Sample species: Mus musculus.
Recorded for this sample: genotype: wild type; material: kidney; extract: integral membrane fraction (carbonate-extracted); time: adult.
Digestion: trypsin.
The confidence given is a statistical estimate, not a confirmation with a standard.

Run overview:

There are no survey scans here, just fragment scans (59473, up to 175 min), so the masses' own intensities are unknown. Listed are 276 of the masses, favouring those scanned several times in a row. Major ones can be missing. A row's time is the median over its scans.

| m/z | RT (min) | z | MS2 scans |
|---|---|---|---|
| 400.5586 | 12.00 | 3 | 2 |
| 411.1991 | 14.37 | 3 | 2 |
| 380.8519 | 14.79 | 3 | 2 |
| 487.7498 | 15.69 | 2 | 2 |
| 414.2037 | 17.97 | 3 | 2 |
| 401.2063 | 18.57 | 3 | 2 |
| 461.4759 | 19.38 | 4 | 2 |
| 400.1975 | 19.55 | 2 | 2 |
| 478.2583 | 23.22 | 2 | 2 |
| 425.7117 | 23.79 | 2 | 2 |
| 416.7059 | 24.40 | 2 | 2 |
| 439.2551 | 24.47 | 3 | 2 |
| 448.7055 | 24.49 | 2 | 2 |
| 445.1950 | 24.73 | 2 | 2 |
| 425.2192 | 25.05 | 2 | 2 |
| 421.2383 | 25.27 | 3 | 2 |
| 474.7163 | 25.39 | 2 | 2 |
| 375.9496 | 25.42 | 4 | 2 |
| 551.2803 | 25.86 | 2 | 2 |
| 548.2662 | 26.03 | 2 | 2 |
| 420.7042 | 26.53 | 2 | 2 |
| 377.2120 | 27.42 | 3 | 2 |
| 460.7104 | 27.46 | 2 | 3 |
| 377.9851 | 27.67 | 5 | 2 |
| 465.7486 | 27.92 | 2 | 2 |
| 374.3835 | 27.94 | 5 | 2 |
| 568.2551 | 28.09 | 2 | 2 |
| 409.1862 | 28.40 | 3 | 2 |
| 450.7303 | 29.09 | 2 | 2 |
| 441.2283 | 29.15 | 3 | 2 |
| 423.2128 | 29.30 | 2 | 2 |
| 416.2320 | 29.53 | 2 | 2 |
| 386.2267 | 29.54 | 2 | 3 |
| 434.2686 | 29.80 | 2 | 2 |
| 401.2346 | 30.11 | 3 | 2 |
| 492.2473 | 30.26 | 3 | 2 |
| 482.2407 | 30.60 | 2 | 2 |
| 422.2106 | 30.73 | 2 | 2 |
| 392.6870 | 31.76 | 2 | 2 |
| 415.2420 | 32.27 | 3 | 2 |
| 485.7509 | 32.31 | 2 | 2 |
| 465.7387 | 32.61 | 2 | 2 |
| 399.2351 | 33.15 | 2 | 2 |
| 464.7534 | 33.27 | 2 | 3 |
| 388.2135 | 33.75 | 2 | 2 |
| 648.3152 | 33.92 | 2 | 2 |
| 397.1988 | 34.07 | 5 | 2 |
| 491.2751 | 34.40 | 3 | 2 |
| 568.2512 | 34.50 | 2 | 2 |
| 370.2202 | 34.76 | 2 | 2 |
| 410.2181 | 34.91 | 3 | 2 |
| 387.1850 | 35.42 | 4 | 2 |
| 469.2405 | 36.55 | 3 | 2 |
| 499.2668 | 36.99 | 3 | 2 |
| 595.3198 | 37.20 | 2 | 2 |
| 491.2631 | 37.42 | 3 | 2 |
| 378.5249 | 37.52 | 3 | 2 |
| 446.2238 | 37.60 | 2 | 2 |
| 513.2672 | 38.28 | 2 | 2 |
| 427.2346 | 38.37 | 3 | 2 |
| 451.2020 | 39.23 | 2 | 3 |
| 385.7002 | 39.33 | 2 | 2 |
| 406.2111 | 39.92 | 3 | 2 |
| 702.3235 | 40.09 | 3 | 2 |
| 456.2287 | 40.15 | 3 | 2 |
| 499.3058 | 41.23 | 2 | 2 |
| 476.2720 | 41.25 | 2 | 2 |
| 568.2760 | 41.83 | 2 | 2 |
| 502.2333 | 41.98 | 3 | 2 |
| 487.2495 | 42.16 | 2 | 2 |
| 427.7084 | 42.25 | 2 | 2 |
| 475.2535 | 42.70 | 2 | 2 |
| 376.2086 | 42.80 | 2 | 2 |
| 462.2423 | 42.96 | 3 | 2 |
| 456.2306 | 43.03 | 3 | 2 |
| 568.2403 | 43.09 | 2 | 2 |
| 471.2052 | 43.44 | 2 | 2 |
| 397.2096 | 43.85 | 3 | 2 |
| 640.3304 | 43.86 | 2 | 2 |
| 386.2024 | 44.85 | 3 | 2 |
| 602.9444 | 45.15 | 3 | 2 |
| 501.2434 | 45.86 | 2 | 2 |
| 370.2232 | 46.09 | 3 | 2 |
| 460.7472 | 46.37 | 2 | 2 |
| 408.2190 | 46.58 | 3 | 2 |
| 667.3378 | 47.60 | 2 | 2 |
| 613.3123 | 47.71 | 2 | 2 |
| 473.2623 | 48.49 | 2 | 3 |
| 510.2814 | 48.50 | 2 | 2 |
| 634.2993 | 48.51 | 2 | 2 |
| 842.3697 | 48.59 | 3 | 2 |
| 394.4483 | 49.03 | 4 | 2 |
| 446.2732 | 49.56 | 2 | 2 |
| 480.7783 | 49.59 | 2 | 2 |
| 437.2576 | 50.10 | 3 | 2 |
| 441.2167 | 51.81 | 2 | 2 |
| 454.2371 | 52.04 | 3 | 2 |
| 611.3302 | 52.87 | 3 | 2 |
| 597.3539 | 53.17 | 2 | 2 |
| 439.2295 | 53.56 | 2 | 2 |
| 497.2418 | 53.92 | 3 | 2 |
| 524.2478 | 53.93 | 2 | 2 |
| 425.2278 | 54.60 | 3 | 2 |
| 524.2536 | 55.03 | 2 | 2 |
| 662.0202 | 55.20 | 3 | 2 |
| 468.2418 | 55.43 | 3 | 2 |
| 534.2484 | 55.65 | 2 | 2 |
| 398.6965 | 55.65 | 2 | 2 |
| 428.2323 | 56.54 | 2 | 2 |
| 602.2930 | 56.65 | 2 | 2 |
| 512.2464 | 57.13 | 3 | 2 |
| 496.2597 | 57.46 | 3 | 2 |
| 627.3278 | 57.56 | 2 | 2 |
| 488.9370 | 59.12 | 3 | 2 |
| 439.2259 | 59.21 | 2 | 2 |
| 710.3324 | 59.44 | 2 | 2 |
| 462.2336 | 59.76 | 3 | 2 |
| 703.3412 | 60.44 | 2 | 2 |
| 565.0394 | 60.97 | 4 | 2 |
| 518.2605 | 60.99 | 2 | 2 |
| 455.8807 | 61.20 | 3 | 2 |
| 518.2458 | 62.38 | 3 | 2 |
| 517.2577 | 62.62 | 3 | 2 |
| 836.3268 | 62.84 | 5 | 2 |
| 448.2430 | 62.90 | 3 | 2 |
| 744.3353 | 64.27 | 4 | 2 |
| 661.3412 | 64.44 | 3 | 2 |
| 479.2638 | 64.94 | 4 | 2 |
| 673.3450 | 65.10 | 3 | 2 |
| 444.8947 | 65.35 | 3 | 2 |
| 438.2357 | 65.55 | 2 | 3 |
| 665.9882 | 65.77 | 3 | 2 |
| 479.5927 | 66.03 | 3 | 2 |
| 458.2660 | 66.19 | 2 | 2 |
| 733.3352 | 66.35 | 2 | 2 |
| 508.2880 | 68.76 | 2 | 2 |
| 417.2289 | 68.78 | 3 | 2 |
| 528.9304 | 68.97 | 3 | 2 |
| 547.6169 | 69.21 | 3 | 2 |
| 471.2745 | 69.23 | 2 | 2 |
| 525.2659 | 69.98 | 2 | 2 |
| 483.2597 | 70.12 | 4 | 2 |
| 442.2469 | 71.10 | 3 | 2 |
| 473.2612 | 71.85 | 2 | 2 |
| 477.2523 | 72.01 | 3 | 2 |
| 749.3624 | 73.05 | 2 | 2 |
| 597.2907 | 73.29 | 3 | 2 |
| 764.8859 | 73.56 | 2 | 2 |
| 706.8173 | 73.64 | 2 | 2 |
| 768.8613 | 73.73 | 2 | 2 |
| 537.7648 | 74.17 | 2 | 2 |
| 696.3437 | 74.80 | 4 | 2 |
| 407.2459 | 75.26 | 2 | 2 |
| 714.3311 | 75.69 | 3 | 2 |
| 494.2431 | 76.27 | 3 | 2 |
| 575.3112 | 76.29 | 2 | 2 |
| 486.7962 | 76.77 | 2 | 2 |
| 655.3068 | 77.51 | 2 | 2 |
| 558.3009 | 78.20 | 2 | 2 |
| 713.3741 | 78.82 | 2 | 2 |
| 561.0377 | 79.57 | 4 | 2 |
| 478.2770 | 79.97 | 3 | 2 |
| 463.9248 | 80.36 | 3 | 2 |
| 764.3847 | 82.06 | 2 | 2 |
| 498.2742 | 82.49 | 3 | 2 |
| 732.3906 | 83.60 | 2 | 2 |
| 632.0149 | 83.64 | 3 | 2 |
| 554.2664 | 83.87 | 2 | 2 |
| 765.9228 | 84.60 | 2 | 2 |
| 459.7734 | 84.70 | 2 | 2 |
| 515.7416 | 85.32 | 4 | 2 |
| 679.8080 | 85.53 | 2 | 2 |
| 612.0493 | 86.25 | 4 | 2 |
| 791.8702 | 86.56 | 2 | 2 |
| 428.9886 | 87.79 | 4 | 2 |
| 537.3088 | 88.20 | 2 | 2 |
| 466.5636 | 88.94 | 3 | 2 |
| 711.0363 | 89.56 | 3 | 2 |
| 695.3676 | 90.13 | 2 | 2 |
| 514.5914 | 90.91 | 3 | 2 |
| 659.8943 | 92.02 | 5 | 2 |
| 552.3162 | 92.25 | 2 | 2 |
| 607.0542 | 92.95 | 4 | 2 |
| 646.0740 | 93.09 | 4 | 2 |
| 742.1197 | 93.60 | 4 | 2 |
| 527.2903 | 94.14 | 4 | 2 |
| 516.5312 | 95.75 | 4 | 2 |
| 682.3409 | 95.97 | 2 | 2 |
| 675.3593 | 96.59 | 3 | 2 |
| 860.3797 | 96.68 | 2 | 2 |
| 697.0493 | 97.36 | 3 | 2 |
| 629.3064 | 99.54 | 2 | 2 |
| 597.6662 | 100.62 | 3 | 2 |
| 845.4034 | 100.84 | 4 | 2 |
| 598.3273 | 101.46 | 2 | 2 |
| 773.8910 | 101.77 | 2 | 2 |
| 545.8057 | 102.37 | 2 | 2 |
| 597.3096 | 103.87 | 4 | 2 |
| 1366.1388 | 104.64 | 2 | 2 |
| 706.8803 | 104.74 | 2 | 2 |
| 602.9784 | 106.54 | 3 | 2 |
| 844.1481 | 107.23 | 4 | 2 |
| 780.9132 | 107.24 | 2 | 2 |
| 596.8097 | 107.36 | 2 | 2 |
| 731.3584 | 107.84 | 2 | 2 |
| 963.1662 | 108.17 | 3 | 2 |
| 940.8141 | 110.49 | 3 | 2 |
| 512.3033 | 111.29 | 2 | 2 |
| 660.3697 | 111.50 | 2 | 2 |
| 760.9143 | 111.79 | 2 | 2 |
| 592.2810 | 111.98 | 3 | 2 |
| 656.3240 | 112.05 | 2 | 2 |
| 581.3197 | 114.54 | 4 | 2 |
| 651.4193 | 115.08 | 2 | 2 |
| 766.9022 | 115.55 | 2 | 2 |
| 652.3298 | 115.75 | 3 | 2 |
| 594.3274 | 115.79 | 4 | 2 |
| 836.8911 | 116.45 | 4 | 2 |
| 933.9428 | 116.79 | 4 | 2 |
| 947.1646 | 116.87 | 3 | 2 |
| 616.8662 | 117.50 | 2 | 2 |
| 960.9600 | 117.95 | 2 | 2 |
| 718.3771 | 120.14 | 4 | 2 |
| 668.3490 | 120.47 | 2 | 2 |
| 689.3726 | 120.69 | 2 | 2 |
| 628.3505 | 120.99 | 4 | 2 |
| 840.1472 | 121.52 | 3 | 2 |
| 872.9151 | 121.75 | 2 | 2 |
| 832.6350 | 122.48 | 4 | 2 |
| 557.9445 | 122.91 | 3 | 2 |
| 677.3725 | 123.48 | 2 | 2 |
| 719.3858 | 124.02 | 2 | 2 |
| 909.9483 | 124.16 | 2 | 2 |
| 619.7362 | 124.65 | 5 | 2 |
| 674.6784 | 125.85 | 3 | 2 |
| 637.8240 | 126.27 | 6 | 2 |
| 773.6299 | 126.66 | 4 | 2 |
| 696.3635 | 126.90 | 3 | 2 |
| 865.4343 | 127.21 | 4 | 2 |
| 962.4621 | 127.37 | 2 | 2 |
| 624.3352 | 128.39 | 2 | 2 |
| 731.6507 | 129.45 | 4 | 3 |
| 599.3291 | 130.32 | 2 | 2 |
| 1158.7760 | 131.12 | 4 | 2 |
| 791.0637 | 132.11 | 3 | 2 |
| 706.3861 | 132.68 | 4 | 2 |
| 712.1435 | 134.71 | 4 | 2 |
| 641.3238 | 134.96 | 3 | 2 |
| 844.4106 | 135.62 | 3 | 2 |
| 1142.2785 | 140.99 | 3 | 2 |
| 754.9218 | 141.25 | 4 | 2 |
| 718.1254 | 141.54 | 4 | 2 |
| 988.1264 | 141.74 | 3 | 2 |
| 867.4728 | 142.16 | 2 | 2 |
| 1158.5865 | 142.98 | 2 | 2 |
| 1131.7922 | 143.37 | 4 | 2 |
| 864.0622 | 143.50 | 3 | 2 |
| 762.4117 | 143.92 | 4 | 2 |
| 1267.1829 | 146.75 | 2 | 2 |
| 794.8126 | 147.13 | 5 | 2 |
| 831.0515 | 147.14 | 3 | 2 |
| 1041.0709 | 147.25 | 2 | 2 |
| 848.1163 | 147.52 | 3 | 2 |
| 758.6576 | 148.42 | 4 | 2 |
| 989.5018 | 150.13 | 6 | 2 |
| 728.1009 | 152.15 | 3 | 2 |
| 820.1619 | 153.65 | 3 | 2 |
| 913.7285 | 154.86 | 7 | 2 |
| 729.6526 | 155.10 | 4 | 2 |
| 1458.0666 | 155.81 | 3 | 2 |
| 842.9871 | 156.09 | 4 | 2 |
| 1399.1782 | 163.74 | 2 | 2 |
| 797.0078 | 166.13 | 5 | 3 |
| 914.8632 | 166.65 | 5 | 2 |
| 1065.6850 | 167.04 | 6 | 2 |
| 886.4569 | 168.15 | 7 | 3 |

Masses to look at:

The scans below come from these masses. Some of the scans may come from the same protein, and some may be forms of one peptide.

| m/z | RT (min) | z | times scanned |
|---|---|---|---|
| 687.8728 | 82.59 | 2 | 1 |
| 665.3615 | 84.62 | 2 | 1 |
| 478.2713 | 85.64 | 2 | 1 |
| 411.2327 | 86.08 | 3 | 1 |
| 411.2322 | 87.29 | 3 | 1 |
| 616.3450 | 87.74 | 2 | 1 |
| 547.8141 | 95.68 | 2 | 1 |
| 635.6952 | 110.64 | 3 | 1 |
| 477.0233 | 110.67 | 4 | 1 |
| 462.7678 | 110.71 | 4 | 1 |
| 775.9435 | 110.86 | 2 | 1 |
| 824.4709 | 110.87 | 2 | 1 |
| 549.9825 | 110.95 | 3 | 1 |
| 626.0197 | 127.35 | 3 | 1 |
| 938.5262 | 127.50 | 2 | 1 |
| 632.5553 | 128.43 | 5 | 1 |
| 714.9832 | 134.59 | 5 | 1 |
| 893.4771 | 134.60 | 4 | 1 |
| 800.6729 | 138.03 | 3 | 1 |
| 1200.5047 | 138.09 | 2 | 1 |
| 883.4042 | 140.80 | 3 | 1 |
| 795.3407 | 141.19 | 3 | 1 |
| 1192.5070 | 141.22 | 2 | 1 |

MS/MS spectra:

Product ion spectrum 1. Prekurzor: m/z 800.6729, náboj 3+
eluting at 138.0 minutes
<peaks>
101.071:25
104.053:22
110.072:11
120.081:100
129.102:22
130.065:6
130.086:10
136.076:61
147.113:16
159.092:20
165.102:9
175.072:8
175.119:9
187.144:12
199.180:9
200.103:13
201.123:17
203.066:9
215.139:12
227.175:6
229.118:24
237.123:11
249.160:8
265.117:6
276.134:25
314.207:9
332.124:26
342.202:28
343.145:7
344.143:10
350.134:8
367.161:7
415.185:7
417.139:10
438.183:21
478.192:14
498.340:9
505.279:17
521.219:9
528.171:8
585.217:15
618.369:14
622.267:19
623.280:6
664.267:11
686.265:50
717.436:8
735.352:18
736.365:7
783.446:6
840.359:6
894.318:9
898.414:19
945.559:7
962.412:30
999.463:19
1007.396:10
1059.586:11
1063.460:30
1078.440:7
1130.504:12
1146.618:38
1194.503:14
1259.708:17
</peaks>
Top candidate: DSFQWDDLAQMTYLTM(ox)C(cam)MK
Probability: 0.98
Lower-ranked matches: none in contention
Peak labels: immonium F at 120.081, immonium Y at 136.076, y5 at 686.265, y8 at 1063.460, y7 at 962.412, b3-H2O at 332.124, internal-FQ at 276.134, immonium Q at 101.071, internal-DL at 229.118, immonium M at 104.053, y1-H2O at 129.102, y3 at 438.183, immonium W at 159.092, y5-CH4SO at 622.267, y8-CH4SO at 999.463, y7-CH4SO at 898.414, y6-CH4SO at 735.352, internal-DL-CO at 201.123, y1 at 147.113, y4 at 585.217, y9 at 1194.503, b4 at 478.192, internal-AQ at 200.103, y9-CH4SO at 1130.504, internal-LT at 215.139, internal-LT-CO at 187.144, internal-TY-CO at 237.123, b5 at 664.267, y1-NH3 at 130.086, internal-WDD at 417.139, internal-DDL at 344.143, b2 at 203.066, b7 at 894.318, y4-CH4SO at 521.219, a2 at 175.072, b3 at 350.134, b9 at 1078.440, internal-DDLA at 415.185, internal-TY at 265.117

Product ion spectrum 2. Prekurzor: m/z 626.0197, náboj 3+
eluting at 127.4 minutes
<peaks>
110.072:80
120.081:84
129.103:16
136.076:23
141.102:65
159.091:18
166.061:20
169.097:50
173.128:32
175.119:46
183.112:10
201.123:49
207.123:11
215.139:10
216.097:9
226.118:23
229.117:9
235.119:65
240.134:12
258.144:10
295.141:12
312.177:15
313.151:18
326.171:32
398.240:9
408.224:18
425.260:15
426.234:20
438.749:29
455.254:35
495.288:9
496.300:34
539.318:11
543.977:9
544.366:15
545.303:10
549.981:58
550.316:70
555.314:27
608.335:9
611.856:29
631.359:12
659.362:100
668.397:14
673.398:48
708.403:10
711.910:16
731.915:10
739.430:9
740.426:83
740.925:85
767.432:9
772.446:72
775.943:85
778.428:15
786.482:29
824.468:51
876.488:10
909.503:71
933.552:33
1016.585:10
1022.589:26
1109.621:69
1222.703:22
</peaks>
Top candidate: (fo)-SLPAGSLISLHIYALHR
Probability: 0.85
Lower-ranked matches: anything else (confidence 0.15)
Peak labels: y5 at 659.362, y13^2+ 13C at 740.925, y14^2+ at 775.943, y13^2+ at 740.426, immonium H at 110.072, y6 at 772.446, y7 at 909.503, y15^3+ 13C at 550.316, y9 at 1109.621, internal-PA-CO at 141.102, y15^3+ at 549.981, y15^2+ at 824.468, internal-PA at 169.097, a2 at 201.123, y1 at 175.119, y7^2+ at 455.254, y4 at 496.300, b3 at 326.171, y10^2+ at 611.856, y9^2+ at 555.314, y8 at 1022.589, immonium Y at 136.076, internal-PAG at 226.118, y10 at 1222.703, internal-PAGSL at 426.234, internal-PAGS at 313.151, y12^2+ at 711.910, y3 at 425.260, y2 at 312.177, y11^2+ at 668.397, internal-GSL-H2O at 240.134, internal-PAGSLI at 539.318, internal-GSL at 258.144, y13-NH3^2+ at 731.915, internal-AGS at 216.097, a8 at 739.430, b8 at 767.432, b2 at 229.117

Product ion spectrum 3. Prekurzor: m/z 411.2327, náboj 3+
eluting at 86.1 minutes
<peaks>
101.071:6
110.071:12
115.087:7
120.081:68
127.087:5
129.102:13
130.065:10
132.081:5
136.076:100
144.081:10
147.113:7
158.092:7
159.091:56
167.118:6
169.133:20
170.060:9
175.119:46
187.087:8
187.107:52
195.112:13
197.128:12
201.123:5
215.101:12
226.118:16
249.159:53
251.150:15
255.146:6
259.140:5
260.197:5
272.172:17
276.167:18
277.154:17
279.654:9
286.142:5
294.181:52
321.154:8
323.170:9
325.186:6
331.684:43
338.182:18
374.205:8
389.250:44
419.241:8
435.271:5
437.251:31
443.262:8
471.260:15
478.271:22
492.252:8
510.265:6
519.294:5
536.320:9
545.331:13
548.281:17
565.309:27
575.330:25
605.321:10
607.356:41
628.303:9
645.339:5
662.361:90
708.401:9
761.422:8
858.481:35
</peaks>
Top candidate: LYPPVPQVYR
Probability: 0.99
Lower-ranked matches: none in contention
Peak labels: immonium Y at 136.076, y5 at 662.361, a2 at 249.159, internal-PPV at 294.181, y1 at 175.119, y5^2+ at 331.684, y7 at 858.481, y3 at 437.251, y4 at 565.309, y8^2+ at 478.271, internal-PV-CO at 169.133, y2 at 338.182, y4-NH3 at 548.281, b2 at 277.154, internal-PQ at 226.118, b4 at 471.260, internal-PP at 195.112, internal-PV at 197.128, y5-NH3^2+ at 323.170, y6 at 761.422, y3-H2O at 419.241, b3 at 374.205, y2-NH3 at 321.154, a4 at 443.262, y1-NH3 at 158.092, internal-VPQ at 325.186, internal-PP-CO at 167.118, immonium Q at 101.071, y5-NH3 at 645.339, internal-PPVPQ at 519.294

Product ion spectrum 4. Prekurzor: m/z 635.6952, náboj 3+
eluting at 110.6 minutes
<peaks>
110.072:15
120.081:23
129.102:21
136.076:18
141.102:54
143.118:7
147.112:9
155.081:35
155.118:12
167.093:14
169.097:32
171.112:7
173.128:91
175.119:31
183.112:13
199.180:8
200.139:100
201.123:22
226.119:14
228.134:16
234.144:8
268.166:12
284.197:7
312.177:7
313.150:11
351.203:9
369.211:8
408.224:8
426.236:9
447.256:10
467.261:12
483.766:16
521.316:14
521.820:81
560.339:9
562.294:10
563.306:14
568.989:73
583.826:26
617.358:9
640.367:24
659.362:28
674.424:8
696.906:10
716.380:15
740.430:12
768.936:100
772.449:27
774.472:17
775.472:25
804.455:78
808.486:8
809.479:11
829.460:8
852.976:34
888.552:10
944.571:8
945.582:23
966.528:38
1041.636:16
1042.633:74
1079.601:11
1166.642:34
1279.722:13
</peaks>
Relative to scan 2, this peptide measures about 29.03 Da heavier. Shared peaks include that scan's y1, y2, y5 and y6.
Top candidate: SLPAGSLISLH(cam)IYALHR
Probability: 0.75
Lower-ranked matches: anything else (confidence 0.25)
Peak labels: y13^2+ at 768.936, a2 at 173.128, y14^2+ at 804.455, y15^3+ at 568.989, internal-PA-CO at 141.102, y7 at 966.528, y9 at 1166.642, y15^2+ at 852.976, internal-PA at 169.097, y1 at 175.119, y5 at 659.362, y6 at 772.449, y9^2+ at 583.826, y10^2+ at 640.367, b2 at 201.123, immonium Y at 136.076, y7^2+ at 483.766, immonium H at 110.072, internal-PAG at 226.119, b2-H2O at 183.112, y10 at 1279.722, y12^2+ at 740.430, y8 at 1079.601, internal-PAGS at 313.150, y11^2+ at 696.906, b4-H2O at 351.203, b5 at 426.236, b5-H2O at 408.224, b4 at 369.211, y2 at 312.177

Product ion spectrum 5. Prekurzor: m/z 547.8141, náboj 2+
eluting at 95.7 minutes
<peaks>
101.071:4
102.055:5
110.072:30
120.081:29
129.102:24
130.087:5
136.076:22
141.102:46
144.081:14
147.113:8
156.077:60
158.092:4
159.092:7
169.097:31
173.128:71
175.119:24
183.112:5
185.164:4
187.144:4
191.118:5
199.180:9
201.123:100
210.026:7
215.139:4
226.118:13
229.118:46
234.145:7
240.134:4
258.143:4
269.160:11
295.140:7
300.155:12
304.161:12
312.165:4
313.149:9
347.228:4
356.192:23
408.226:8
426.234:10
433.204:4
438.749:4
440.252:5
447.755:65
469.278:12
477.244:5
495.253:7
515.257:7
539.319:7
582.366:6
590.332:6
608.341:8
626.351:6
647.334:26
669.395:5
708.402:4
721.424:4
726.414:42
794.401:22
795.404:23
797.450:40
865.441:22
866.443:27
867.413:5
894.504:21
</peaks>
Top candidate: SLPAGSLISLH
Probability: 0.99
Lower-ranked matches: none in contention
Peak labels: b2 at 201.123, a2 at 173.128, y9^2+ at 447.755, y1 at 156.077, internal-PA-CO at 141.102, y7 at 726.414, y8 at 797.450, internal-PA at 169.097, immonium H at 110.072, y3 at 356.192, y9 at 894.504, internal-PAG at 226.118, y4 at 469.278, y2 at 269.160, b5 at 426.234, internal-PAGS at 313.149, b5-H2O at 408.226, b7-H2O at 608.341, internal-PAGSLI at 539.319, b6-H2O at 495.253, y5 at 582.366, b7 at 626.351, b2-H2O at 183.112, y6 at 669.395, b8-H2O at 721.424, y9-H2O^2+ at 438.749, y7-H2O at 708.402, internal-GSL-H2O at 240.134, internal-GSL at 258.143

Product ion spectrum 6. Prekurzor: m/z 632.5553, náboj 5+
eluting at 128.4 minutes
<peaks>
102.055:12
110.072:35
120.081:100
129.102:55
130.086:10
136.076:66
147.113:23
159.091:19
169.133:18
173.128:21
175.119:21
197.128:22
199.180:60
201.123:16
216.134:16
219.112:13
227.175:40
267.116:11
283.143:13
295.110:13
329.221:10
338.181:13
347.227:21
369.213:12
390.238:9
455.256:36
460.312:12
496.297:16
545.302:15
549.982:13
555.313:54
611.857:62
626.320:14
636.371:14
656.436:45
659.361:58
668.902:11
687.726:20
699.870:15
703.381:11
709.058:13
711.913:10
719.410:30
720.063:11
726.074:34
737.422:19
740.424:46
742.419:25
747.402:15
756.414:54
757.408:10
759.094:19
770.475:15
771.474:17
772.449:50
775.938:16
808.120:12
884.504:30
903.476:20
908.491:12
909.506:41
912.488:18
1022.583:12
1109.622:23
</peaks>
Relative to scan 2, this peptide measures about 1282.70 Da heavier. Recurring here: scan 2's y8, y9, y9^2+, y10^2+, y12^2+, y13^2+, y14^2+ and y15^3+.
Top candidate: (pyro)-QLSKPVTFVDGRSLPAGSLISLHIYALHR
Probability: 0.99
Lower-ranked matches: none in contention
Peak labels: immonium F at 120.081, immonium Y at 136.076, y10^2+ at 611.857, y5 at 659.361, b14^2+ at 756.414, y9^2+ at 555.313, y6 at 772.449, y13^2+ at 740.424, y7 at 909.506, y7^2+ at 455.256, immonium H at 110.072, y20^3+ at 726.074, b7-H2O at 719.410, y9 at 1109.622, a2 at 197.128, y1 at 175.119, internal-LS-CO at 173.128, y19^3+ at 687.726, b18-H2O^2+ at 903.476, y21^3+ at 759.094, b7 at 737.422, b18^2+ at 912.488, internal-LS at 201.123, y4 at 496.297, y14^2+ at 775.938, internal-SK at 216.134, b13^2+ at 699.870, b14-H2O^2+ at 747.402, b6 at 636.371, y15^3+ at 549.982, internal-SLH at 338.181, b7^2+ at 369.213, y22^3+ at 808.120, y8 at 1022.583, y12^2+ at 711.913
Likely interfering peptide: ILYMMDEINNPVLTVK, 3+, precursor 631.67. Ions: y1 at 147.113, b2 at 227.175, y3 at 347.227, b3 at 390.238, y4 at 460.312, y6 at 656.436, y7 at 770.475

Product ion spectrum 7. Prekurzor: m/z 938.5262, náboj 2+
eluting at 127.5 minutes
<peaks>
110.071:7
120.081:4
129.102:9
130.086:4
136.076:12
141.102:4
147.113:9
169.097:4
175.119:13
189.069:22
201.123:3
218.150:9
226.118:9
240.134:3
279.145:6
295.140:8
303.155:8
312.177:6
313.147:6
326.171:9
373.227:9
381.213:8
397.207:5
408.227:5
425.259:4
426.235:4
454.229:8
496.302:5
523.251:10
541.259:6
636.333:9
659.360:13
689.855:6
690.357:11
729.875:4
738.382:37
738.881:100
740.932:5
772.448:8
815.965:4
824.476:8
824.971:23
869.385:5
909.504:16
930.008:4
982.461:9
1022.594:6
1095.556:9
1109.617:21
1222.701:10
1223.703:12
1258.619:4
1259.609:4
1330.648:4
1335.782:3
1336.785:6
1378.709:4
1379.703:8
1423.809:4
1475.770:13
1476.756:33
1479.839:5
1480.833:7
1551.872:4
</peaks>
Same neutral mass as scan 2, at another charge and at about the same time. Shared peaks include scan 2's y4, y5, y6, y7, y8, y9, y10 and y15^2+.
Top candidate: (fo)-SLPAGSLISLHIYALHR
Probability: 0.85
Lower-ranked matches: anything else (confidence 0.15)
Peak labels: y9 at 1109.617, y7 at 909.504, y5 at 659.360, y1 at 175.119, immonium Y at 136.076, y10 13C at 1223.703, b6-H2O at 523.251, y10 at 1222.701, internal-PAG at 226.118, b7-H2O at 636.333, b3 at 326.171, y6 at 772.448, y15^2+ at 824.476, b5 at 454.229, y13 13C at 1480.833, immonium H at 110.071, b6 at 541.259, y2 at 312.177, internal-PAGS at 313.147, y8 at 1022.594, y4 at 496.302, y13 at 1479.839, b4 at 397.207, a5 at 426.235, precursor-NH3^2+ at 930.008, y15-NH3^2+ at 815.965, y3 at 425.259, a2 at 201.123, y11 at 1335.782

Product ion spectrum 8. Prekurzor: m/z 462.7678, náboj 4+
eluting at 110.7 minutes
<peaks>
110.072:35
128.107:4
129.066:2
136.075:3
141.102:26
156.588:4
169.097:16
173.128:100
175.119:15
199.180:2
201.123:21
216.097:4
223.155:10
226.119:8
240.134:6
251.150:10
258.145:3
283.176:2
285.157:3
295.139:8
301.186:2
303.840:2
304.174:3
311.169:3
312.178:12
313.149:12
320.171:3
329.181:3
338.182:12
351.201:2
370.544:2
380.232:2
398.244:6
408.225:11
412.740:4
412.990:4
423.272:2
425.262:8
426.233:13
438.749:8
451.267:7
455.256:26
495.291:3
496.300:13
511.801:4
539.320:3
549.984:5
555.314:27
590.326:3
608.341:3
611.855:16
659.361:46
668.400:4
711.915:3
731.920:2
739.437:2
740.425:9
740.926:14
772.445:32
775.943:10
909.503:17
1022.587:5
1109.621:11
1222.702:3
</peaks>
Compared with scan 2, the neutral mass is about 28.00 Da lighter. The peaks in common include that scan's y9^2+, y10, y10^2+, y11^2+, y12^2+, y13^2+, y14^2+ and y15^3+. Shifted by that mass: that scan's b2 to 201.123, b8 to 739.437.
Top candidate: SLPAGSLISLHIYALHR
Probability: 0.99
Lower-ranked matches: none in contention
Peak labels: a2 at 173.128, y5 at 659.361, immonium H at 110.072, y6 at 772.445, y9^2+ at 555.314, internal-PA-CO at 141.102, y7^2+ at 455.256, b2 at 201.123, y7 at 909.503, internal-PA at 169.097, y10^2+ at 611.855, y1 at 175.119, y13^2+ 13C at 740.926, b5 at 426.233, y4 at 496.300, internal-SLH at 338.182, y2 at 312.178, internal-PAGS at 313.149, y9 at 1109.621, b5-H2O at 408.225, internal-LH-CO at 223.155, y14^2+ at 775.943, internal-LH at 251.150, y13^2+ at 740.425, internal-PAG at 226.119, y3 at 425.262, internal-ISLH at 451.267, internal-GSL-H2O at 240.134, y8 at 1022.587, y15^3+ at 549.984, y11^2+ at 668.400, internal-AGS at 216.097, y15^4+ at 412.740, y15^4+ 13C at 412.990, y8^2+ at 511.801, y12^2+ at 711.915, internal-SLH-H2O at 320.171, b7-H2O at 608.341, internal-GSL at 258.145, y10 at 1222.702, y7^3+ 13C at 304.174, internal-PAGSLI at 539.320, internal-AGSL at 329.181, immonium Y at 136.075, b4-H2O at 351.201, y7^3+ at 303.840, y9^3+ at 370.544, internal-AG at 129.066, b8 at 739.437

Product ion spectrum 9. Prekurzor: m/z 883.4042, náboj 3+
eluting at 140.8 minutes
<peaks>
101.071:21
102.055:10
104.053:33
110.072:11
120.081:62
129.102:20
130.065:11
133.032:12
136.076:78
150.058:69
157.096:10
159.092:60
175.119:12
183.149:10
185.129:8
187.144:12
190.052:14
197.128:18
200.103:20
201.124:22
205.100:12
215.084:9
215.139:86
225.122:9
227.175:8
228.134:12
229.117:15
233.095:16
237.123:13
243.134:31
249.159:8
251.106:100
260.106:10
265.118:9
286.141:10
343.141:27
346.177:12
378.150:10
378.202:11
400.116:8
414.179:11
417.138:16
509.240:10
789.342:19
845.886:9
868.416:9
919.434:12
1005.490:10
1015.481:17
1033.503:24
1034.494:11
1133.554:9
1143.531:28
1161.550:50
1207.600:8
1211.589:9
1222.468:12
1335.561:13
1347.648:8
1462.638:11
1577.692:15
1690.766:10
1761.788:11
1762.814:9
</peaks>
Top candidate: EILGDRDSFQWDDLAQMTYLTM
Probability: 0.99
Lower-ranked matches: none in contention
Peak labels: y2 at 251.106, a2 at 215.139, immonium Y at 136.076, y1 at 150.058, immonium F at 120.081, immonium W at 159.092, b10 at 1161.550, immonium M at 104.053, b2 at 243.134, b10-H2O at 1143.531, b9 at 1033.503, internal-DL-CO at 201.124, immonium Q at 101.071, internal-AQ at 200.103, b13^2+ at 789.342, b9-H2O at 1015.481, internal-WDD at 417.138, y2-H2O at 233.095, internal-DL at 229.117, b13 at 1577.692, internal-TY-CO at 237.123, y3-H2O at 346.177, b15 at 1761.788, b12 at 1462.638, internal-TYL at 378.202, internal-QM at 260.106, a1 at 102.055, b14 at 1690.766, internal-LGD at 286.141, y4-H2O at 509.240, a10 at 1133.554, y14 at 1762.814, b2-H2O at 225.122, b8-H2O at 868.416, b14^2+ at 845.886, internal-TY at 265.118, b11 at 1347.648, internal-LA at 185.129, internal-IL at 227.175

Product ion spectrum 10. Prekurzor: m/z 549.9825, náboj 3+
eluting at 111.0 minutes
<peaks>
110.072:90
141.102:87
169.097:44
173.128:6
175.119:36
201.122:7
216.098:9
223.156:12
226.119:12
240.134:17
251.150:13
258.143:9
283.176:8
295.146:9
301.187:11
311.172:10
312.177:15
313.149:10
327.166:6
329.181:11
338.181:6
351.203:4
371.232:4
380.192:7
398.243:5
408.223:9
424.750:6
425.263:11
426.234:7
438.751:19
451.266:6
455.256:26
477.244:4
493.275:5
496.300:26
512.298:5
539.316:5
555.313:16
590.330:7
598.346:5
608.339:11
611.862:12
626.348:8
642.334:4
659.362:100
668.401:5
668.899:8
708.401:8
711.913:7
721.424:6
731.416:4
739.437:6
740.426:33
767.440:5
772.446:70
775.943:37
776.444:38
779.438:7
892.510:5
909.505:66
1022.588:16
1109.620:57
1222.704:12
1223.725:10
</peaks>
Compared with scan 8, this peptide measures about 200.12 Da lighter. Recurring here: that scan's y9, y9^2+, y10, y10^2+, y11^2+, y12^2+, y13^2+ and y14^2+. Moved by the same mass: scan 8's b5 to 226.119 (b3 here), b8 to 539.316 (b6 here).
Top candidate: PAGSLISLHIYALHR
Probability: 0.99
Lower-ranked matches: none in contention
Peak labels: y5 at 659.362, immonium H at 110.072, a2 at 141.102, y6 at 772.446, y7 at 909.505, y9 at 1109.620, b2 at 169.097, y14^2+ 13C at 776.444, y14^2+ at 775.943, y1 at 175.119, y13^2+ at 740.426, y7^2+ at 455.256, y4 at 496.300, b9^2+ at 438.751, internal-GSL-H2O at 240.134, y8 at 1022.588, y9^2+ at 555.313, y2 at 312.177, internal-LH at 251.150, b3 at 226.119, y10 at 1222.704, y10^2+ at 611.862, internal-LH-CO at 223.156, b7-H2O at 608.339, internal-AGSL at 329.181, y3 at 425.263, b4 at 313.149, internal-AGS at 216.098, internal-GSL at 258.143, b5-H2O at 408.223, b7 at 626.348, y11^2+ 13C at 668.899, b5 at 426.234, internal-SL at 201.122, y12^2+ at 711.913, b8-H2O at 721.424, internal-SL-CO at 173.128, internal-SLH at 338.181, b8 at 739.437, internal-ISLH at 451.266, y11^2+ at 668.401, b6 at 539.316, y5-NH3 at 642.334, y13-H2O^2+ at 731.416, internal-GSLI at 371.232

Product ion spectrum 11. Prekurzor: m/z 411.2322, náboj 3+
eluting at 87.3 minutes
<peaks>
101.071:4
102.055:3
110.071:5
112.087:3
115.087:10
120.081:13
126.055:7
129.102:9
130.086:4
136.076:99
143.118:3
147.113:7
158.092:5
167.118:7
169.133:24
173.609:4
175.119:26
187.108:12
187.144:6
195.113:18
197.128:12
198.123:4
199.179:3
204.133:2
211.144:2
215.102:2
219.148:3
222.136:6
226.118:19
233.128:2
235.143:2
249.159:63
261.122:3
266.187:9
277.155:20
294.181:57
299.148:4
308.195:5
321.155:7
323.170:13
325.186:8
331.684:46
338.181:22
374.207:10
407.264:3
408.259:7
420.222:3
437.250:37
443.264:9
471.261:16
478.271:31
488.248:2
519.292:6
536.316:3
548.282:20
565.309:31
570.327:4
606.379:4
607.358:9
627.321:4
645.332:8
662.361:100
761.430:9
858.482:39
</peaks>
Same precursor as scan 3. Shared peaks include scan 3's y2, y3, y4, y5, y5^2+, y6, y7 and y8^2+.
Top candidate: LYPPVPQVYR
Probability: 0.99
Lower-ranked matches: none in contention
Peak labels: y5 at 662.361, immonium Y at 136.076, a2 at 249.159, internal-PPV at 294.181, y5^2+ at 331.684, y7 at 858.482, y3 at 437.250, y4 at 565.309, y8^2+ at 478.271, y1 at 175.119, internal-PV-CO at 169.133, y2 at 338.181, y4-NH3 at 548.282, b2 at 277.155, internal-PQ at 226.118, internal-PP at 195.113, b4 at 471.261, y5-NH3^2+ at 323.170, internal-PV at 197.128, b3 at 374.207, y6 at 761.430, a4 at 443.264, internal-VPQ at 325.186, y5-NH3 at 645.332, internal-PP-CO at 167.118, y2-NH3 at 321.155, internal-PPVPQ at 519.292, y1-NH3 at 158.092, internal-PQ-CO at 198.123, b5 at 570.327, immonium Q at 101.071, internal-YP at 261.122, immonium R-NH3 at 112.087, y3-NH3 at 420.222, internal-YP-CO at 233.128, internal-PQVY at 488.248

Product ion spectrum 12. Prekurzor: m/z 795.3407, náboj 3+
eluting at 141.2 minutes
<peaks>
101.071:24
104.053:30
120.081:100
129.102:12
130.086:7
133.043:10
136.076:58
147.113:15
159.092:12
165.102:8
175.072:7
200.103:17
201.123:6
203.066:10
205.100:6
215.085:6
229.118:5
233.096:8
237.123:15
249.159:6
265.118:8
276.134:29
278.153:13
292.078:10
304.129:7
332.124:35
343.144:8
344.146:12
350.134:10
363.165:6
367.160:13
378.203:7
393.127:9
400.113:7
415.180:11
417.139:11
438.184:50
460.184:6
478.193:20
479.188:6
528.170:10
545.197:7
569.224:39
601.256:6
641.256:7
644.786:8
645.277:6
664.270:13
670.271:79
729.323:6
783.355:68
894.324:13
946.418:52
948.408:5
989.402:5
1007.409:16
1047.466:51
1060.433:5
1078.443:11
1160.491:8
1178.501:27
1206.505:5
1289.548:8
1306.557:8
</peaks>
Compared with scan 1, the neutral mass is about 16.00 Da lighter. Shared peaks include that scan's b2, b3, b4, b5, b7, b9, y1 and y3. Shifted by that mass: scan 1's y4 to 569.224, y5 to 670.271, y7 to 946.418, y8 to 1047.466, y9 to 1178.501.
Top candidate: DSFQWDDLAQMTYLTMC(cam)MK
Probability: 0.99
Lower-ranked matches: none in contention
Peak labels: immonium F at 120.081, y5 at 670.271, y6 at 783.355, immonium Y at 136.076, y7 at 946.418, y8 at 1047.466, y3 at 438.184, y4 at 569.224, b3-H2O at 332.124, immonium M at 104.053, internal-FQ at 276.134, y9 at 1178.501, immonium Q at 101.071, b4 at 478.193, internal-AQ at 200.103, b8 at 1007.409, y1 at 147.113, internal-TY-CO at 237.123, b5 at 664.270, y2 at 278.153, b7 at 894.324, y1-H2O at 129.102, internal-DDL at 344.146, immonium W at 159.092, b9 at 1078.443, internal-WDD at 417.139, internal-DDLA at 415.180, b2 at 203.066, internal-MC(cam) at 292.078, b3 at 350.134, immonium C(cam) at 133.043, internal-TMC(cam) at 393.127, y10-NH3 at 1289.548, internal-TY at 265.118, internal-MT at 233.096, y9-H2O at 1160.491, y10-H2O^2+ at 644.786, y10 at 1306.557, y1-NH3 at 130.086, internal-QWDD at 545.197, a2 at 175.072, internal-TYL at 378.203, internal-MT-CO at 205.100, internal-SFQ at 363.165, b4-H2O at 460.184, y10-NH3^2+ at 645.277, internal-MT-H2O at 215.085, internal-DL-CO at 201.123, b8-H2O at 989.402, b10 at 1206.505, internal-DL at 229.118, b9-H2O at 1060.433

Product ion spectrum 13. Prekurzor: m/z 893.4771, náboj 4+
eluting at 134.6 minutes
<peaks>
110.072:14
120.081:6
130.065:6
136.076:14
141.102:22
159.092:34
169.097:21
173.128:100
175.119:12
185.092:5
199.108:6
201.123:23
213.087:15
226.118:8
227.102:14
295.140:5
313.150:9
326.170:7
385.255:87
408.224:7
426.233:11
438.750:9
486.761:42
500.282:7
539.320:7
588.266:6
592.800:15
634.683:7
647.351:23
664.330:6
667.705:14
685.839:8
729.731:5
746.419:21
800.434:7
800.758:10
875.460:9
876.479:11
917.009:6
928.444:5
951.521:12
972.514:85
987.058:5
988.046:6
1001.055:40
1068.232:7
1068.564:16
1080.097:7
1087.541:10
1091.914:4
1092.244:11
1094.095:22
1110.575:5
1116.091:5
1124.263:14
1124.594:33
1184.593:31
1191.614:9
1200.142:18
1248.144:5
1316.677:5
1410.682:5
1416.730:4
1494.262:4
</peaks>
Relative to scan 8, the neutral mass is about 1722.84 Da heavier. Recurring here: scan 8's b2, b5 and y1. Moved by the same mass, divided by the ion's charge: that scan's y7^2+ to 1316.677 (y22^2+ here), y9^2+ to 1416.730 (y24^2+ here), y15^3+ to 1124.263 (y30^3+ here).
Top candidate: SLPAGSLISLHIYALHRNSAVWPDPEVFDPLR
Probability: 0.98
Lower-ranked matches: none in contention
Peak labels: a2 at 173.128, y3 at 385.255, y8 at 972.514, y8^2+ at 486.761, immonium W at 159.092, y30^3+ 13C at 1124.594, y10 at 1184.593, b2 at 201.123, y5 at 647.351, internal-PA-CO at 141.102, y6 at 746.419, internal-PA at 169.097, y28^3+ 13C at 1068.564, y10^2+ at 592.800, internal-PD at 213.087, y30^3+ at 1124.263, internal-PE at 227.102, immonium Y at 136.076, immonium H at 110.072, y1 at 175.119, b5 at 426.233, y29^3+ 13C at 1092.244, y9 at 1087.541, internal-PAGS at 313.150, y7 at 875.460, y11^2+ at 685.839, internal-PAG at 226.118, b5-H2O at 408.224, internal-PAGSLI at 539.320, y4 at 500.282, internal-PEV at 326.170, y28^3+ at 1068.232, internal-PE-CO at 199.108, internal-PEVFD at 588.266, immonium F at 120.081, internal-PD-CO at 185.092, y21^2+ at 1248.144, y22^2+ at 1316.677, y24^2+ at 1416.730, y29^3+ at 1091.914

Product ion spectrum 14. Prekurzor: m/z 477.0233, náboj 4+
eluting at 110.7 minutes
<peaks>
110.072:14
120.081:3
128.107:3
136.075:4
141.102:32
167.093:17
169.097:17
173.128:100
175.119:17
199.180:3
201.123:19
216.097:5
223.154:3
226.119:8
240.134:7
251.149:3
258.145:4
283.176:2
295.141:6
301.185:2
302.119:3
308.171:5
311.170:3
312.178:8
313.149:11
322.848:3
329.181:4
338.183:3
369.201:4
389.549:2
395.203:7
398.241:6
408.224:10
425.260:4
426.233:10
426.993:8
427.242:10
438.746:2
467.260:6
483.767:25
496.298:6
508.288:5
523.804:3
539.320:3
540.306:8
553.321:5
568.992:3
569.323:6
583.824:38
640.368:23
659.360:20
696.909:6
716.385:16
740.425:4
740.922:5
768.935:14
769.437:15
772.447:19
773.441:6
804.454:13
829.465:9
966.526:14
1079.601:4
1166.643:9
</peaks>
Top candidate: no reliable match

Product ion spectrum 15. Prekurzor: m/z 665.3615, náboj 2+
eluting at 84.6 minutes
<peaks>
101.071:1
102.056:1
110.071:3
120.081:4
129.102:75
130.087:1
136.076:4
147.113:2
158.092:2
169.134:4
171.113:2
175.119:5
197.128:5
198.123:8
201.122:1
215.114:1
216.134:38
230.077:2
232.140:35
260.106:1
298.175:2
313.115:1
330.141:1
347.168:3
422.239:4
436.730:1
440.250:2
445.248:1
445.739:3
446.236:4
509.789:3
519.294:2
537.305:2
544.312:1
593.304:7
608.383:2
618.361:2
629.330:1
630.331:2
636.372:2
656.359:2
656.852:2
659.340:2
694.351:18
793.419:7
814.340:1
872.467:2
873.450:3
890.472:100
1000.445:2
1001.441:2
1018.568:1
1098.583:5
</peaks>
Top candidate: (pyro)-QLSKPVTFVDGR
Probability: 0.99
Lower-ranked matches: none in contention
Peak labels: y8 at 890.472, internal-SK at 216.134, y2 at 232.140, y6 at 694.351, internal-SK-H2O at 198.123, y7 at 793.419, y5 at 593.304, y1 at 175.119, b10 at 1098.583, a2 at 197.128, b4-H2O at 422.239, immonium F at 120.081, y4 at 446.236, y3 at 347.168, y9^2+ at 509.789, y8^2+ at 445.739, y8-NH3 at 873.450, y8-H2O at 872.467, b4 at 440.250, b6 at 636.372, internal-PVTFVD at 659.340, b5 at 537.305, internal-PVT at 298.175, precursor-H2O^2+ at 656.359, b6-H2O at 618.361, b5-H2O at 519.294, y1-NH3 at 158.092, precursor-NH3^2+ at 656.852, internal-PVTFV at 544.312, internal-PVTF at 445.248, internal-LS at 201.122, y9 at 1018.568, immonium Q at 101.071, y3-NH3 at 330.141, y2-NH3 at 215.114, y8-H2O^2+ at 436.730

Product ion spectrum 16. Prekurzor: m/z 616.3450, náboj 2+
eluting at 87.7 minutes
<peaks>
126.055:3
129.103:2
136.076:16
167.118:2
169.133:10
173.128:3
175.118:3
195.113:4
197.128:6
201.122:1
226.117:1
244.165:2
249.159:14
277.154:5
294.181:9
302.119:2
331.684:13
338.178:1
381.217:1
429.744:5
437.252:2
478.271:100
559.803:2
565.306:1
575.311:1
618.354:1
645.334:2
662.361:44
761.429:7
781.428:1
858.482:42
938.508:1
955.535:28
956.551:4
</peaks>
The same neutral mass as scan 11, at another charge and at about the same time. The peaks in common include that scan's y2, y3, y4, y5, y5^2+, y6, y7 and y8^2+.
Top candidate: LYPPVPQVYR
Probability: 0.99
Lower-ranked matches: none in contention
Peak labels: y8^2+ at 478.271, y5 at 662.361, y7 at 858.482, y8 at 955.535, immonium Y at 136.076, a2 at 249.159, y5^2+ at 331.684, internal-PV-CO at 169.133, internal-PPV at 294.181, y6 at 761.429, internal-PV at 197.128, y7^2+ at 429.744, b2 at 277.154, internal-PP at 195.113, y1 at 175.118, y5-NH3 at 645.334, y9^2+ at 559.803, internal-PP-CO at 167.118, y3 at 437.252, y6^2+ at 381.217, internal-PQ at 226.117, y4 at 565.306, y8-NH3 at 938.508, y2 at 338.178

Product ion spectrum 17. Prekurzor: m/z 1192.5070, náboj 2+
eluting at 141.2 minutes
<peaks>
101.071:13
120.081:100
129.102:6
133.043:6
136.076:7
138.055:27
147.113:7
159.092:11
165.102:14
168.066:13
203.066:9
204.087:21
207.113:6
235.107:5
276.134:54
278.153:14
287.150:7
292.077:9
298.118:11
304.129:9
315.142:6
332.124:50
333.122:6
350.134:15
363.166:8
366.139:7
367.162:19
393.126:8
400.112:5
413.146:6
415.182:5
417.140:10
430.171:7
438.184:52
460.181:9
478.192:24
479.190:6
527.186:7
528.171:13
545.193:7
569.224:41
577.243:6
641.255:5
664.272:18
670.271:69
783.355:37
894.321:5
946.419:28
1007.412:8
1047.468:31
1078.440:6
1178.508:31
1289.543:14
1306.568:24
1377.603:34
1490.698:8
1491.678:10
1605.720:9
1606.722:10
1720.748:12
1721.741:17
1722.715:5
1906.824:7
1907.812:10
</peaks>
The same neutral mass as scan 12, in a different charge state and at about the same time. Recurring here: that scan's y3, y4, y5, y6, y7, y8, y9 and y10.
Top candidate: DSFQWDDLAQMTYLTMC(cam)MK
Probability: 0.99
Lower-ranked matches: none in contention
Peak labels: immonium F at 120.081, y5 at 670.271, internal-FQ at 276.134, y3 at 438.184, b3-H2O at 332.124, y4 at 569.224, y6 at 783.355, y11 at 1377.603, y9 at 1178.508, y8 at 1047.468, y7 at 946.419, b4 at 478.192, y10 at 1306.568, b5 at 664.272, y14 13C at 1721.741, b3 at 350.134, y10-NH3 at 1289.543, y2 at 278.153, immonium Q at 101.071, y14 at 1720.748, immonium W at 159.092, internal-WDD at 417.140, y13 13C at 1606.722, y15 13C at 1907.812, b4-H2O at 460.181, y13 at 1605.720, internal-MC(cam) at 292.077, b2 at 203.066, internal-TMC(cam) at 393.126, internal-SFQ at 363.166, y12 at 1490.698, b8 at 1007.412, y1 at 147.113, internal-QWD at 430.171, immonium Y at 136.076, y15 at 1906.824, internal-QW-CO at 287.150, immonium C(cam) at 133.043, internal-FQWD at 577.243, internal-QW at 315.142, y1-H2O at 129.102, internal-SF-CO at 207.113, b9 at 1078.440, internal-DDLA at 415.182, b7 at 894.321, internal-SF at 235.107

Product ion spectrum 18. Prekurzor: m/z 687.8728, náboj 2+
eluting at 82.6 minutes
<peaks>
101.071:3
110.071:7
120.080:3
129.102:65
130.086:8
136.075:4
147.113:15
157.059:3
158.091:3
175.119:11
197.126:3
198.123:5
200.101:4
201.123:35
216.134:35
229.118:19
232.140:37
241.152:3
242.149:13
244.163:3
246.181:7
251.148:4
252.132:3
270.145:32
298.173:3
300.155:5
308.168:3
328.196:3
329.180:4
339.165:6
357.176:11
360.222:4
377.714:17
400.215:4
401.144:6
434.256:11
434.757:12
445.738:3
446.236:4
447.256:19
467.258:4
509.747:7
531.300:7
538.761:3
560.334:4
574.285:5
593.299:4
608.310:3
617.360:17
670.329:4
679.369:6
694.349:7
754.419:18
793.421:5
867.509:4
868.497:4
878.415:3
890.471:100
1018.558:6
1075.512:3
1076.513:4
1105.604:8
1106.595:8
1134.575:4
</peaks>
Relative to scan 15, the neutral mass is about 45.02 Da heavier. Shared peaks include scan 15's y2, y4, y5, y6, y7, y8, y8^2+ and y9.
Top candidate: (fo)-QLSKPVTFVDGR
Probability: 0.90
Lower-ranked matches: none in contention
Peak labels: y8 at 890.471, y2 at 232.140, internal-LS at 201.123, internal-SK at 216.134, b2 at 270.145, a2 at 242.149, b3 at 357.176, y1 at 175.119, y10 at 1105.604, y6 at 694.349, y9 at 1018.558, b3-H2O at 339.165, y7 at 793.421, internal-SK-H2O at 198.123, y5 at 593.299, y4 at 446.236, b4-H2O at 467.258, a3 at 329.180, internal-PVT at 298.173, b2-H2O at 252.132, b1 at 157.059, immonium F at 120.080, y8^2+ at 445.738, y1-NH3 at 158.091, internal-PV at 197.126, immonium Q at 101.071

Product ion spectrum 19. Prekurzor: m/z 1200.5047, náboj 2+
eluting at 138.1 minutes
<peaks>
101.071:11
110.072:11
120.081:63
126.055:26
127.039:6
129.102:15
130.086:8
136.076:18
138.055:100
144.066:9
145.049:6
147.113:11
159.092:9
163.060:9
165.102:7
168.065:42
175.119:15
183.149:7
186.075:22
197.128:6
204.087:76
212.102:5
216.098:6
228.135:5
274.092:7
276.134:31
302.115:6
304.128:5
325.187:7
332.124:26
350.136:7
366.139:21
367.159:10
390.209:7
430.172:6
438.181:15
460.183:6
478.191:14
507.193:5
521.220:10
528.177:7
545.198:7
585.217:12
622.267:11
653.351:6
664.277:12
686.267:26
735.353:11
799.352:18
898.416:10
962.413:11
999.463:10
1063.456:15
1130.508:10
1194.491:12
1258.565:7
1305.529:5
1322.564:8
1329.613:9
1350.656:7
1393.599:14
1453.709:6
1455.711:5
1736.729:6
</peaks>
The same neutral mass as scan 1, at another charge and at about the same time. Recurring here: that scan's b5, y1, y3, y4, y5, y7, y8 and y9.
Top candidate: DSFQWDDLAQMTYLTM(ox)C(cam)MK
Probability: 0.95
Lower-ranked matches: none in contention
Peak labels: immonium F at 120.081, y5 at 686.267, b3-H2O at 332.124, immonium Y at 136.076, y6 at 799.352, y3 at 438.181, y8 at 1063.456, y1-H2O at 129.102, b4 at 478.191, y11 at 1393.599, y4 at 585.217, y9 at 1194.491, b5 at 664.277, y5-CH4SO at 622.267, y6-CH4SO at 735.353, y7 at 962.413, y1 at 147.113, immonium Q at 101.071, y7-CH4SO at 898.416, y8-CH4SO at 999.463, y4-CH4SO at 521.220, y9-CH4SO at 1130.508, immonium W at 159.092, y10 at 1322.564, y1-NH3 at 130.086, b3 at 350.136, internal-QWDD at 545.198, y10-CH4SO at 1258.565, y14 at 1736.729, internal-QWD at 430.172, b4-H2O at 460.183, y10-NH3 at 1305.529

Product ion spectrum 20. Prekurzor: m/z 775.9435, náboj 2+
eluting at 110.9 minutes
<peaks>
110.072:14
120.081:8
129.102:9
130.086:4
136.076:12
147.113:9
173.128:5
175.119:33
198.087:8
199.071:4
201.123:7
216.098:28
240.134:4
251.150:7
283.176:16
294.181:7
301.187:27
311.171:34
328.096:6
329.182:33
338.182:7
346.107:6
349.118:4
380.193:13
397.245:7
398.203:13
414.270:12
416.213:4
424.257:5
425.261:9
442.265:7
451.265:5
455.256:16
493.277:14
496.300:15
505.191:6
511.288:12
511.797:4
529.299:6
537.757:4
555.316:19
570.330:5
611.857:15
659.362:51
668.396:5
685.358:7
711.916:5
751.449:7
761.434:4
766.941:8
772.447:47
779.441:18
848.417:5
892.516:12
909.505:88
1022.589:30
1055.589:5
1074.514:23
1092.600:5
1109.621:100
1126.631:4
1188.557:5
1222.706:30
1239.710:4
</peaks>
Compared with scan 10, the neutral mass is about 97.05 Da lighter. Shared peaks include that scan's y7^2+, y8, y9, y9^2+, y10, y10^2+, y11^2+ and y12^2+. Moved by the same mass: that scan's b4 to 216.098 (b3 here), b5 to 329.182 (b4 here), b6 to 442.265 (b5 here), b7 to 529.299 (b6 here).
Top candidate: AGSLISLHIYALHR
Probability: 0.99
Lower-ranked matches: none in contention
Peak labels: y9 at 1109.621, y7 at 909.505, y5 at 659.362, y6 at 772.447, b4-H2O at 311.171, b4 at 329.182, y1 at 175.119, y8 at 1022.589, y10 at 1222.706, b3 at 216.098, a4 at 301.187, y9^2+ at 555.316, b8 at 779.441, y7^2+ at 455.256, y10^2+ at 611.857, y4 at 496.300, immonium H at 110.072, immonium Y at 136.076, b6-H2O at 511.288, a5 at 414.270, y3 at 425.261, precursor-H2O^2+ at 766.941, b3-H2O at 198.087, internal-SL at 201.123, internal-SLH at 338.182, a8 at 751.449, b5 at 442.265, internal-LH at 251.150, b6 at 529.299, internal-SL-CO at 173.128, y9-NH3 at 1092.600, internal-ISLH at 451.265, y12^2+ at 711.916, y11^2+ at 668.396, b10 at 1055.589, b5-H2O at 424.257, y8^2+ at 511.797, b12 at 1239.710, b11 at 1126.631, b8-H2O at 761.434

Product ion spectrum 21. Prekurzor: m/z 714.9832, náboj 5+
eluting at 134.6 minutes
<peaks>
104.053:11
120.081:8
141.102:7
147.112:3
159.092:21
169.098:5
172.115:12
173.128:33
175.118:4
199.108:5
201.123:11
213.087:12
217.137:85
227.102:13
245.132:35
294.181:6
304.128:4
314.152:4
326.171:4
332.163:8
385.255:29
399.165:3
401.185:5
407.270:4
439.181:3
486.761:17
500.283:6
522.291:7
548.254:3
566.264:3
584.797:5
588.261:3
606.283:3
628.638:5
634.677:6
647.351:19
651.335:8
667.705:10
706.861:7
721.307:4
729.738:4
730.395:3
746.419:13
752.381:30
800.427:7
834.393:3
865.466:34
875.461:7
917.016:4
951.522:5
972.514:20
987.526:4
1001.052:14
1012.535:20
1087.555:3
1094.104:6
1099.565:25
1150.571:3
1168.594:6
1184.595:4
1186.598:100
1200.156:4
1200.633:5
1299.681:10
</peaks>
Same neutral mass as scan 13, in a different charge state and at about the same time. Shared peaks include that scan's y3, y4, y5, y6, y7, y8, y8^2+ and y10.
Top candidate: SLPAGSLISLHIYALHRNSAVWPDPEVFDPLR
Probability: 0.90
Lower-ranked matches: none in contention
Peak labels: a2 at 173.128, y3 at 385.255, immonium W at 159.092, y8 at 972.514, y5 at 647.351, y8^2+ at 486.761, y6 at 746.419, b2 at 201.123, immonium F at 120.081, y7 at 875.461, y4 at 500.283, internal-PEV at 326.171, y1 at 175.118, y10 at 1184.595, internal-PDPE at 439.181, internal-WPD at 399.165

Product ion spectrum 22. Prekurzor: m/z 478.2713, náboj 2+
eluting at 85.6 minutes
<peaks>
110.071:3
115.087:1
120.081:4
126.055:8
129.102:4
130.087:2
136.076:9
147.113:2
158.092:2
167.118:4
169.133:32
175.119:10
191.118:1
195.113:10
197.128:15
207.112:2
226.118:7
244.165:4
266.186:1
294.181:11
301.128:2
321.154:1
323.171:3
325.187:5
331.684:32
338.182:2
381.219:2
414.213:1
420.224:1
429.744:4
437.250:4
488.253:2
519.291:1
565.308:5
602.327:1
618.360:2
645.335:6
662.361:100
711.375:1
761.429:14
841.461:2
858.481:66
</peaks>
Against scan 11, this peptide measures about 276.15 Da lighter. The peaks in common include that scan's y1, y2, y3, y4, y5, y5^2+, y6 and y7. Moved by the same mass: scan 11's b4 to 195.113 (b2 here), b5 to 294.181 (b3 here).
Top candidate: PPVPQVYR
Probability: 0.99
Lower-ranked matches: none in contention
Peak labels: y5 at 662.361, y7 at 858.481, internal-PV-CO at 169.133, y5^2+ at 331.684, internal-PV at 197.128, y6 at 761.429, b3 at 294.181, b2 at 195.113, y1 at 175.119, immonium Y at 136.076, internal-PQ at 226.118, y5-NH3 at 645.335, internal-VPQ at 325.187, y4 at 565.308, a2 at 167.118, y7^2+ at 429.744, y3 at 437.250, y5-NH3^2+ at 323.171, b6 at 618.360, y2 at 338.182, internal-PQVY at 488.253, y6^2+ at 381.219, y1-NH3 at 158.092, y7-NH3 at 841.461, b5 at 519.291, y2-NH3 at 321.154, y3-NH3 at 420.224, a3 at 266.186

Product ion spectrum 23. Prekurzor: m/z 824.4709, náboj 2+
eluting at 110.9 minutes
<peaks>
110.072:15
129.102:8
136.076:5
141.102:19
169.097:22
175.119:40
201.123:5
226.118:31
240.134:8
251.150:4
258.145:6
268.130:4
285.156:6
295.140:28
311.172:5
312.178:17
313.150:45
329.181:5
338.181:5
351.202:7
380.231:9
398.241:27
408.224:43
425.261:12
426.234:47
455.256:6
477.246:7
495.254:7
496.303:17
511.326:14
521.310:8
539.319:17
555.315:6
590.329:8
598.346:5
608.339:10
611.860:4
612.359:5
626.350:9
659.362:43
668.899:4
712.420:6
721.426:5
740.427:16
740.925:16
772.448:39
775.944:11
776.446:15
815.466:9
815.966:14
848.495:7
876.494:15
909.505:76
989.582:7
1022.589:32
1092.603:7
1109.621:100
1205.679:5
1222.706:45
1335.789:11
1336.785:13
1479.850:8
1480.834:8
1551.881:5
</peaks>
Same neutral mass as scan 10, in a different charge state and at about the same time. The peaks in common include scan 10's y7^2+, y8, y9, y9^2+, y10, y10^2+, y13^2+ and y14^2+.
Top candidate: PAGSLISLHIYALHR
Probability: 0.99
Lower-ranked matches: none in contention
Peak labels: y9 at 1109.621, y7 at 909.505, b5 at 426.234, b4 at 313.150, y10 at 1222.706, y5 at 659.362, b5-H2O at 408.224, y1 at 175.119, y6 at 772.448, y8 at 1022.589, b3 at 226.118, b4-H2O at 295.140, a5 at 398.241, b2 at 169.097, a2 at 141.102, y2 at 312.178, y4 at 496.303, b6 at 539.319, y13^2+ 13C at 740.925, y13^2+ at 740.427, b9 at 876.494, y14^2+ 13C at 776.446, immonium H at 110.072, precursor-H2O^2+ 13C at 815.966, a6 at 511.326, y11 13C at 1336.785, y3 at 425.261, y11 at 1335.789, y14^2+ at 775.944, b7-H2O at 608.339, precursor-H2O^2+ at 815.466, b7 at 626.350, internal-GSL-H2O at 240.134, y13 at 1479.850, b6-H2O at 521.310, b10 at 989.582, y9-NH3 at 1092.603, a9 at 848.495, y9^2+ at 555.315, a4 at 285.156, y7^2+ at 455.256, internal-GSL at 258.145, internal-AGSL at 329.181, internal-SLH at 338.181, y10^2+ 13C at 612.359, b8-H2O at 721.426, immonium Y at 136.076, internal-SL at 201.123, internal-LH at 251.150, y10^2+ at 611.860

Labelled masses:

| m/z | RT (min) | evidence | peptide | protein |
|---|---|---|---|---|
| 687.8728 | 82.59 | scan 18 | (fo)-QLSKPVTFVDGR | Cyp4b1 |
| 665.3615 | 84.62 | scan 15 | (pyro)-QLSKPVTFVDGR | Cyp4b1 |
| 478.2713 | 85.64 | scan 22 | PPVPQVYR | Cyp4b1 |
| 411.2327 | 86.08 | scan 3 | LYPPVPQVYR | Cyp4b1 |
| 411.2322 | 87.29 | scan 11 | LYPPVPQVYR | Cyp4b1 |
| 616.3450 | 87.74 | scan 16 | LYPPVPQVYR | Cyp4b1 |
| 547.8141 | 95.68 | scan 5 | SLPAGSLISLH | Cyp4b1 |
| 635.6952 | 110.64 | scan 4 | SLPAGSLISLH(cam)IYALHR (uncertain) | Cyp4b1, if the peptide is right |
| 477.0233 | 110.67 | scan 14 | unknown | - |
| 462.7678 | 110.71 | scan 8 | SLPAGSLISLHIYALHR | Cyp4b1 |
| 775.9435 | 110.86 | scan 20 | AGSLISLHIYALHR | Cyp4b1 |
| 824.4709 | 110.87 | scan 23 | PAGSLISLHIYALHR | Cyp4b1 |
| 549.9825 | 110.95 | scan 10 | PAGSLISLHIYALHR | Cyp4b1 |
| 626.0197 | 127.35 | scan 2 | (fo)-SLPAGSLISLHIYALHR | Cyp4b1 |
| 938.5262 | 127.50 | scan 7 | (fo)-SLPAGSLISLHIYALHR | Cyp4b1 |
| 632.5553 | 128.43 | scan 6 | (pyro)-QLSKPVTFVDGRSLPAGSLISLHIYALHR | Cyp4b1 |
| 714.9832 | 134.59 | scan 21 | SLPAGSLISLHIYALHRNSAVWPDPEVFDPLR | Cyp4b1 |
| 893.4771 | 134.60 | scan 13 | SLPAGSLISLHIYALHRNSAVWPDPEVFDPLR | Cyp4b1 |
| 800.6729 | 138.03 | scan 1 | DSFQWDDLAQMTYLTM(ox)C(cam)MK | Cyp4b1 |
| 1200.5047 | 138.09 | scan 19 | DSFQWDDLAQMTYLTM(ox)C(cam)MK | Cyp4b1 |
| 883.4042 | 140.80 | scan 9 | EILGDRDSFQWDDLAQMTYLTM | Cyp4b1 |
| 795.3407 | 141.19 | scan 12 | DSFQWDDLAQMTYLTMC(cam)MK | Cyp4b1 |
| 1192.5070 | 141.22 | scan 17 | DSFQWDDLAQMTYLTMC(cam)MK | Cyp4b1 |

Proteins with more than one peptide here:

- Scans 1, 2, 3, 5, 6, 7, 8, 9, 10, 11, 12, 13, 15, 16, 17, 18, 19, 20, 21, 22 and 23: 11 peptides of Cytochrome P450 4B1 (Cyp4b1, Q64462). These scans cover residues 347-371 and 376-429 of its 511 residues. Scan 4 may belong here too.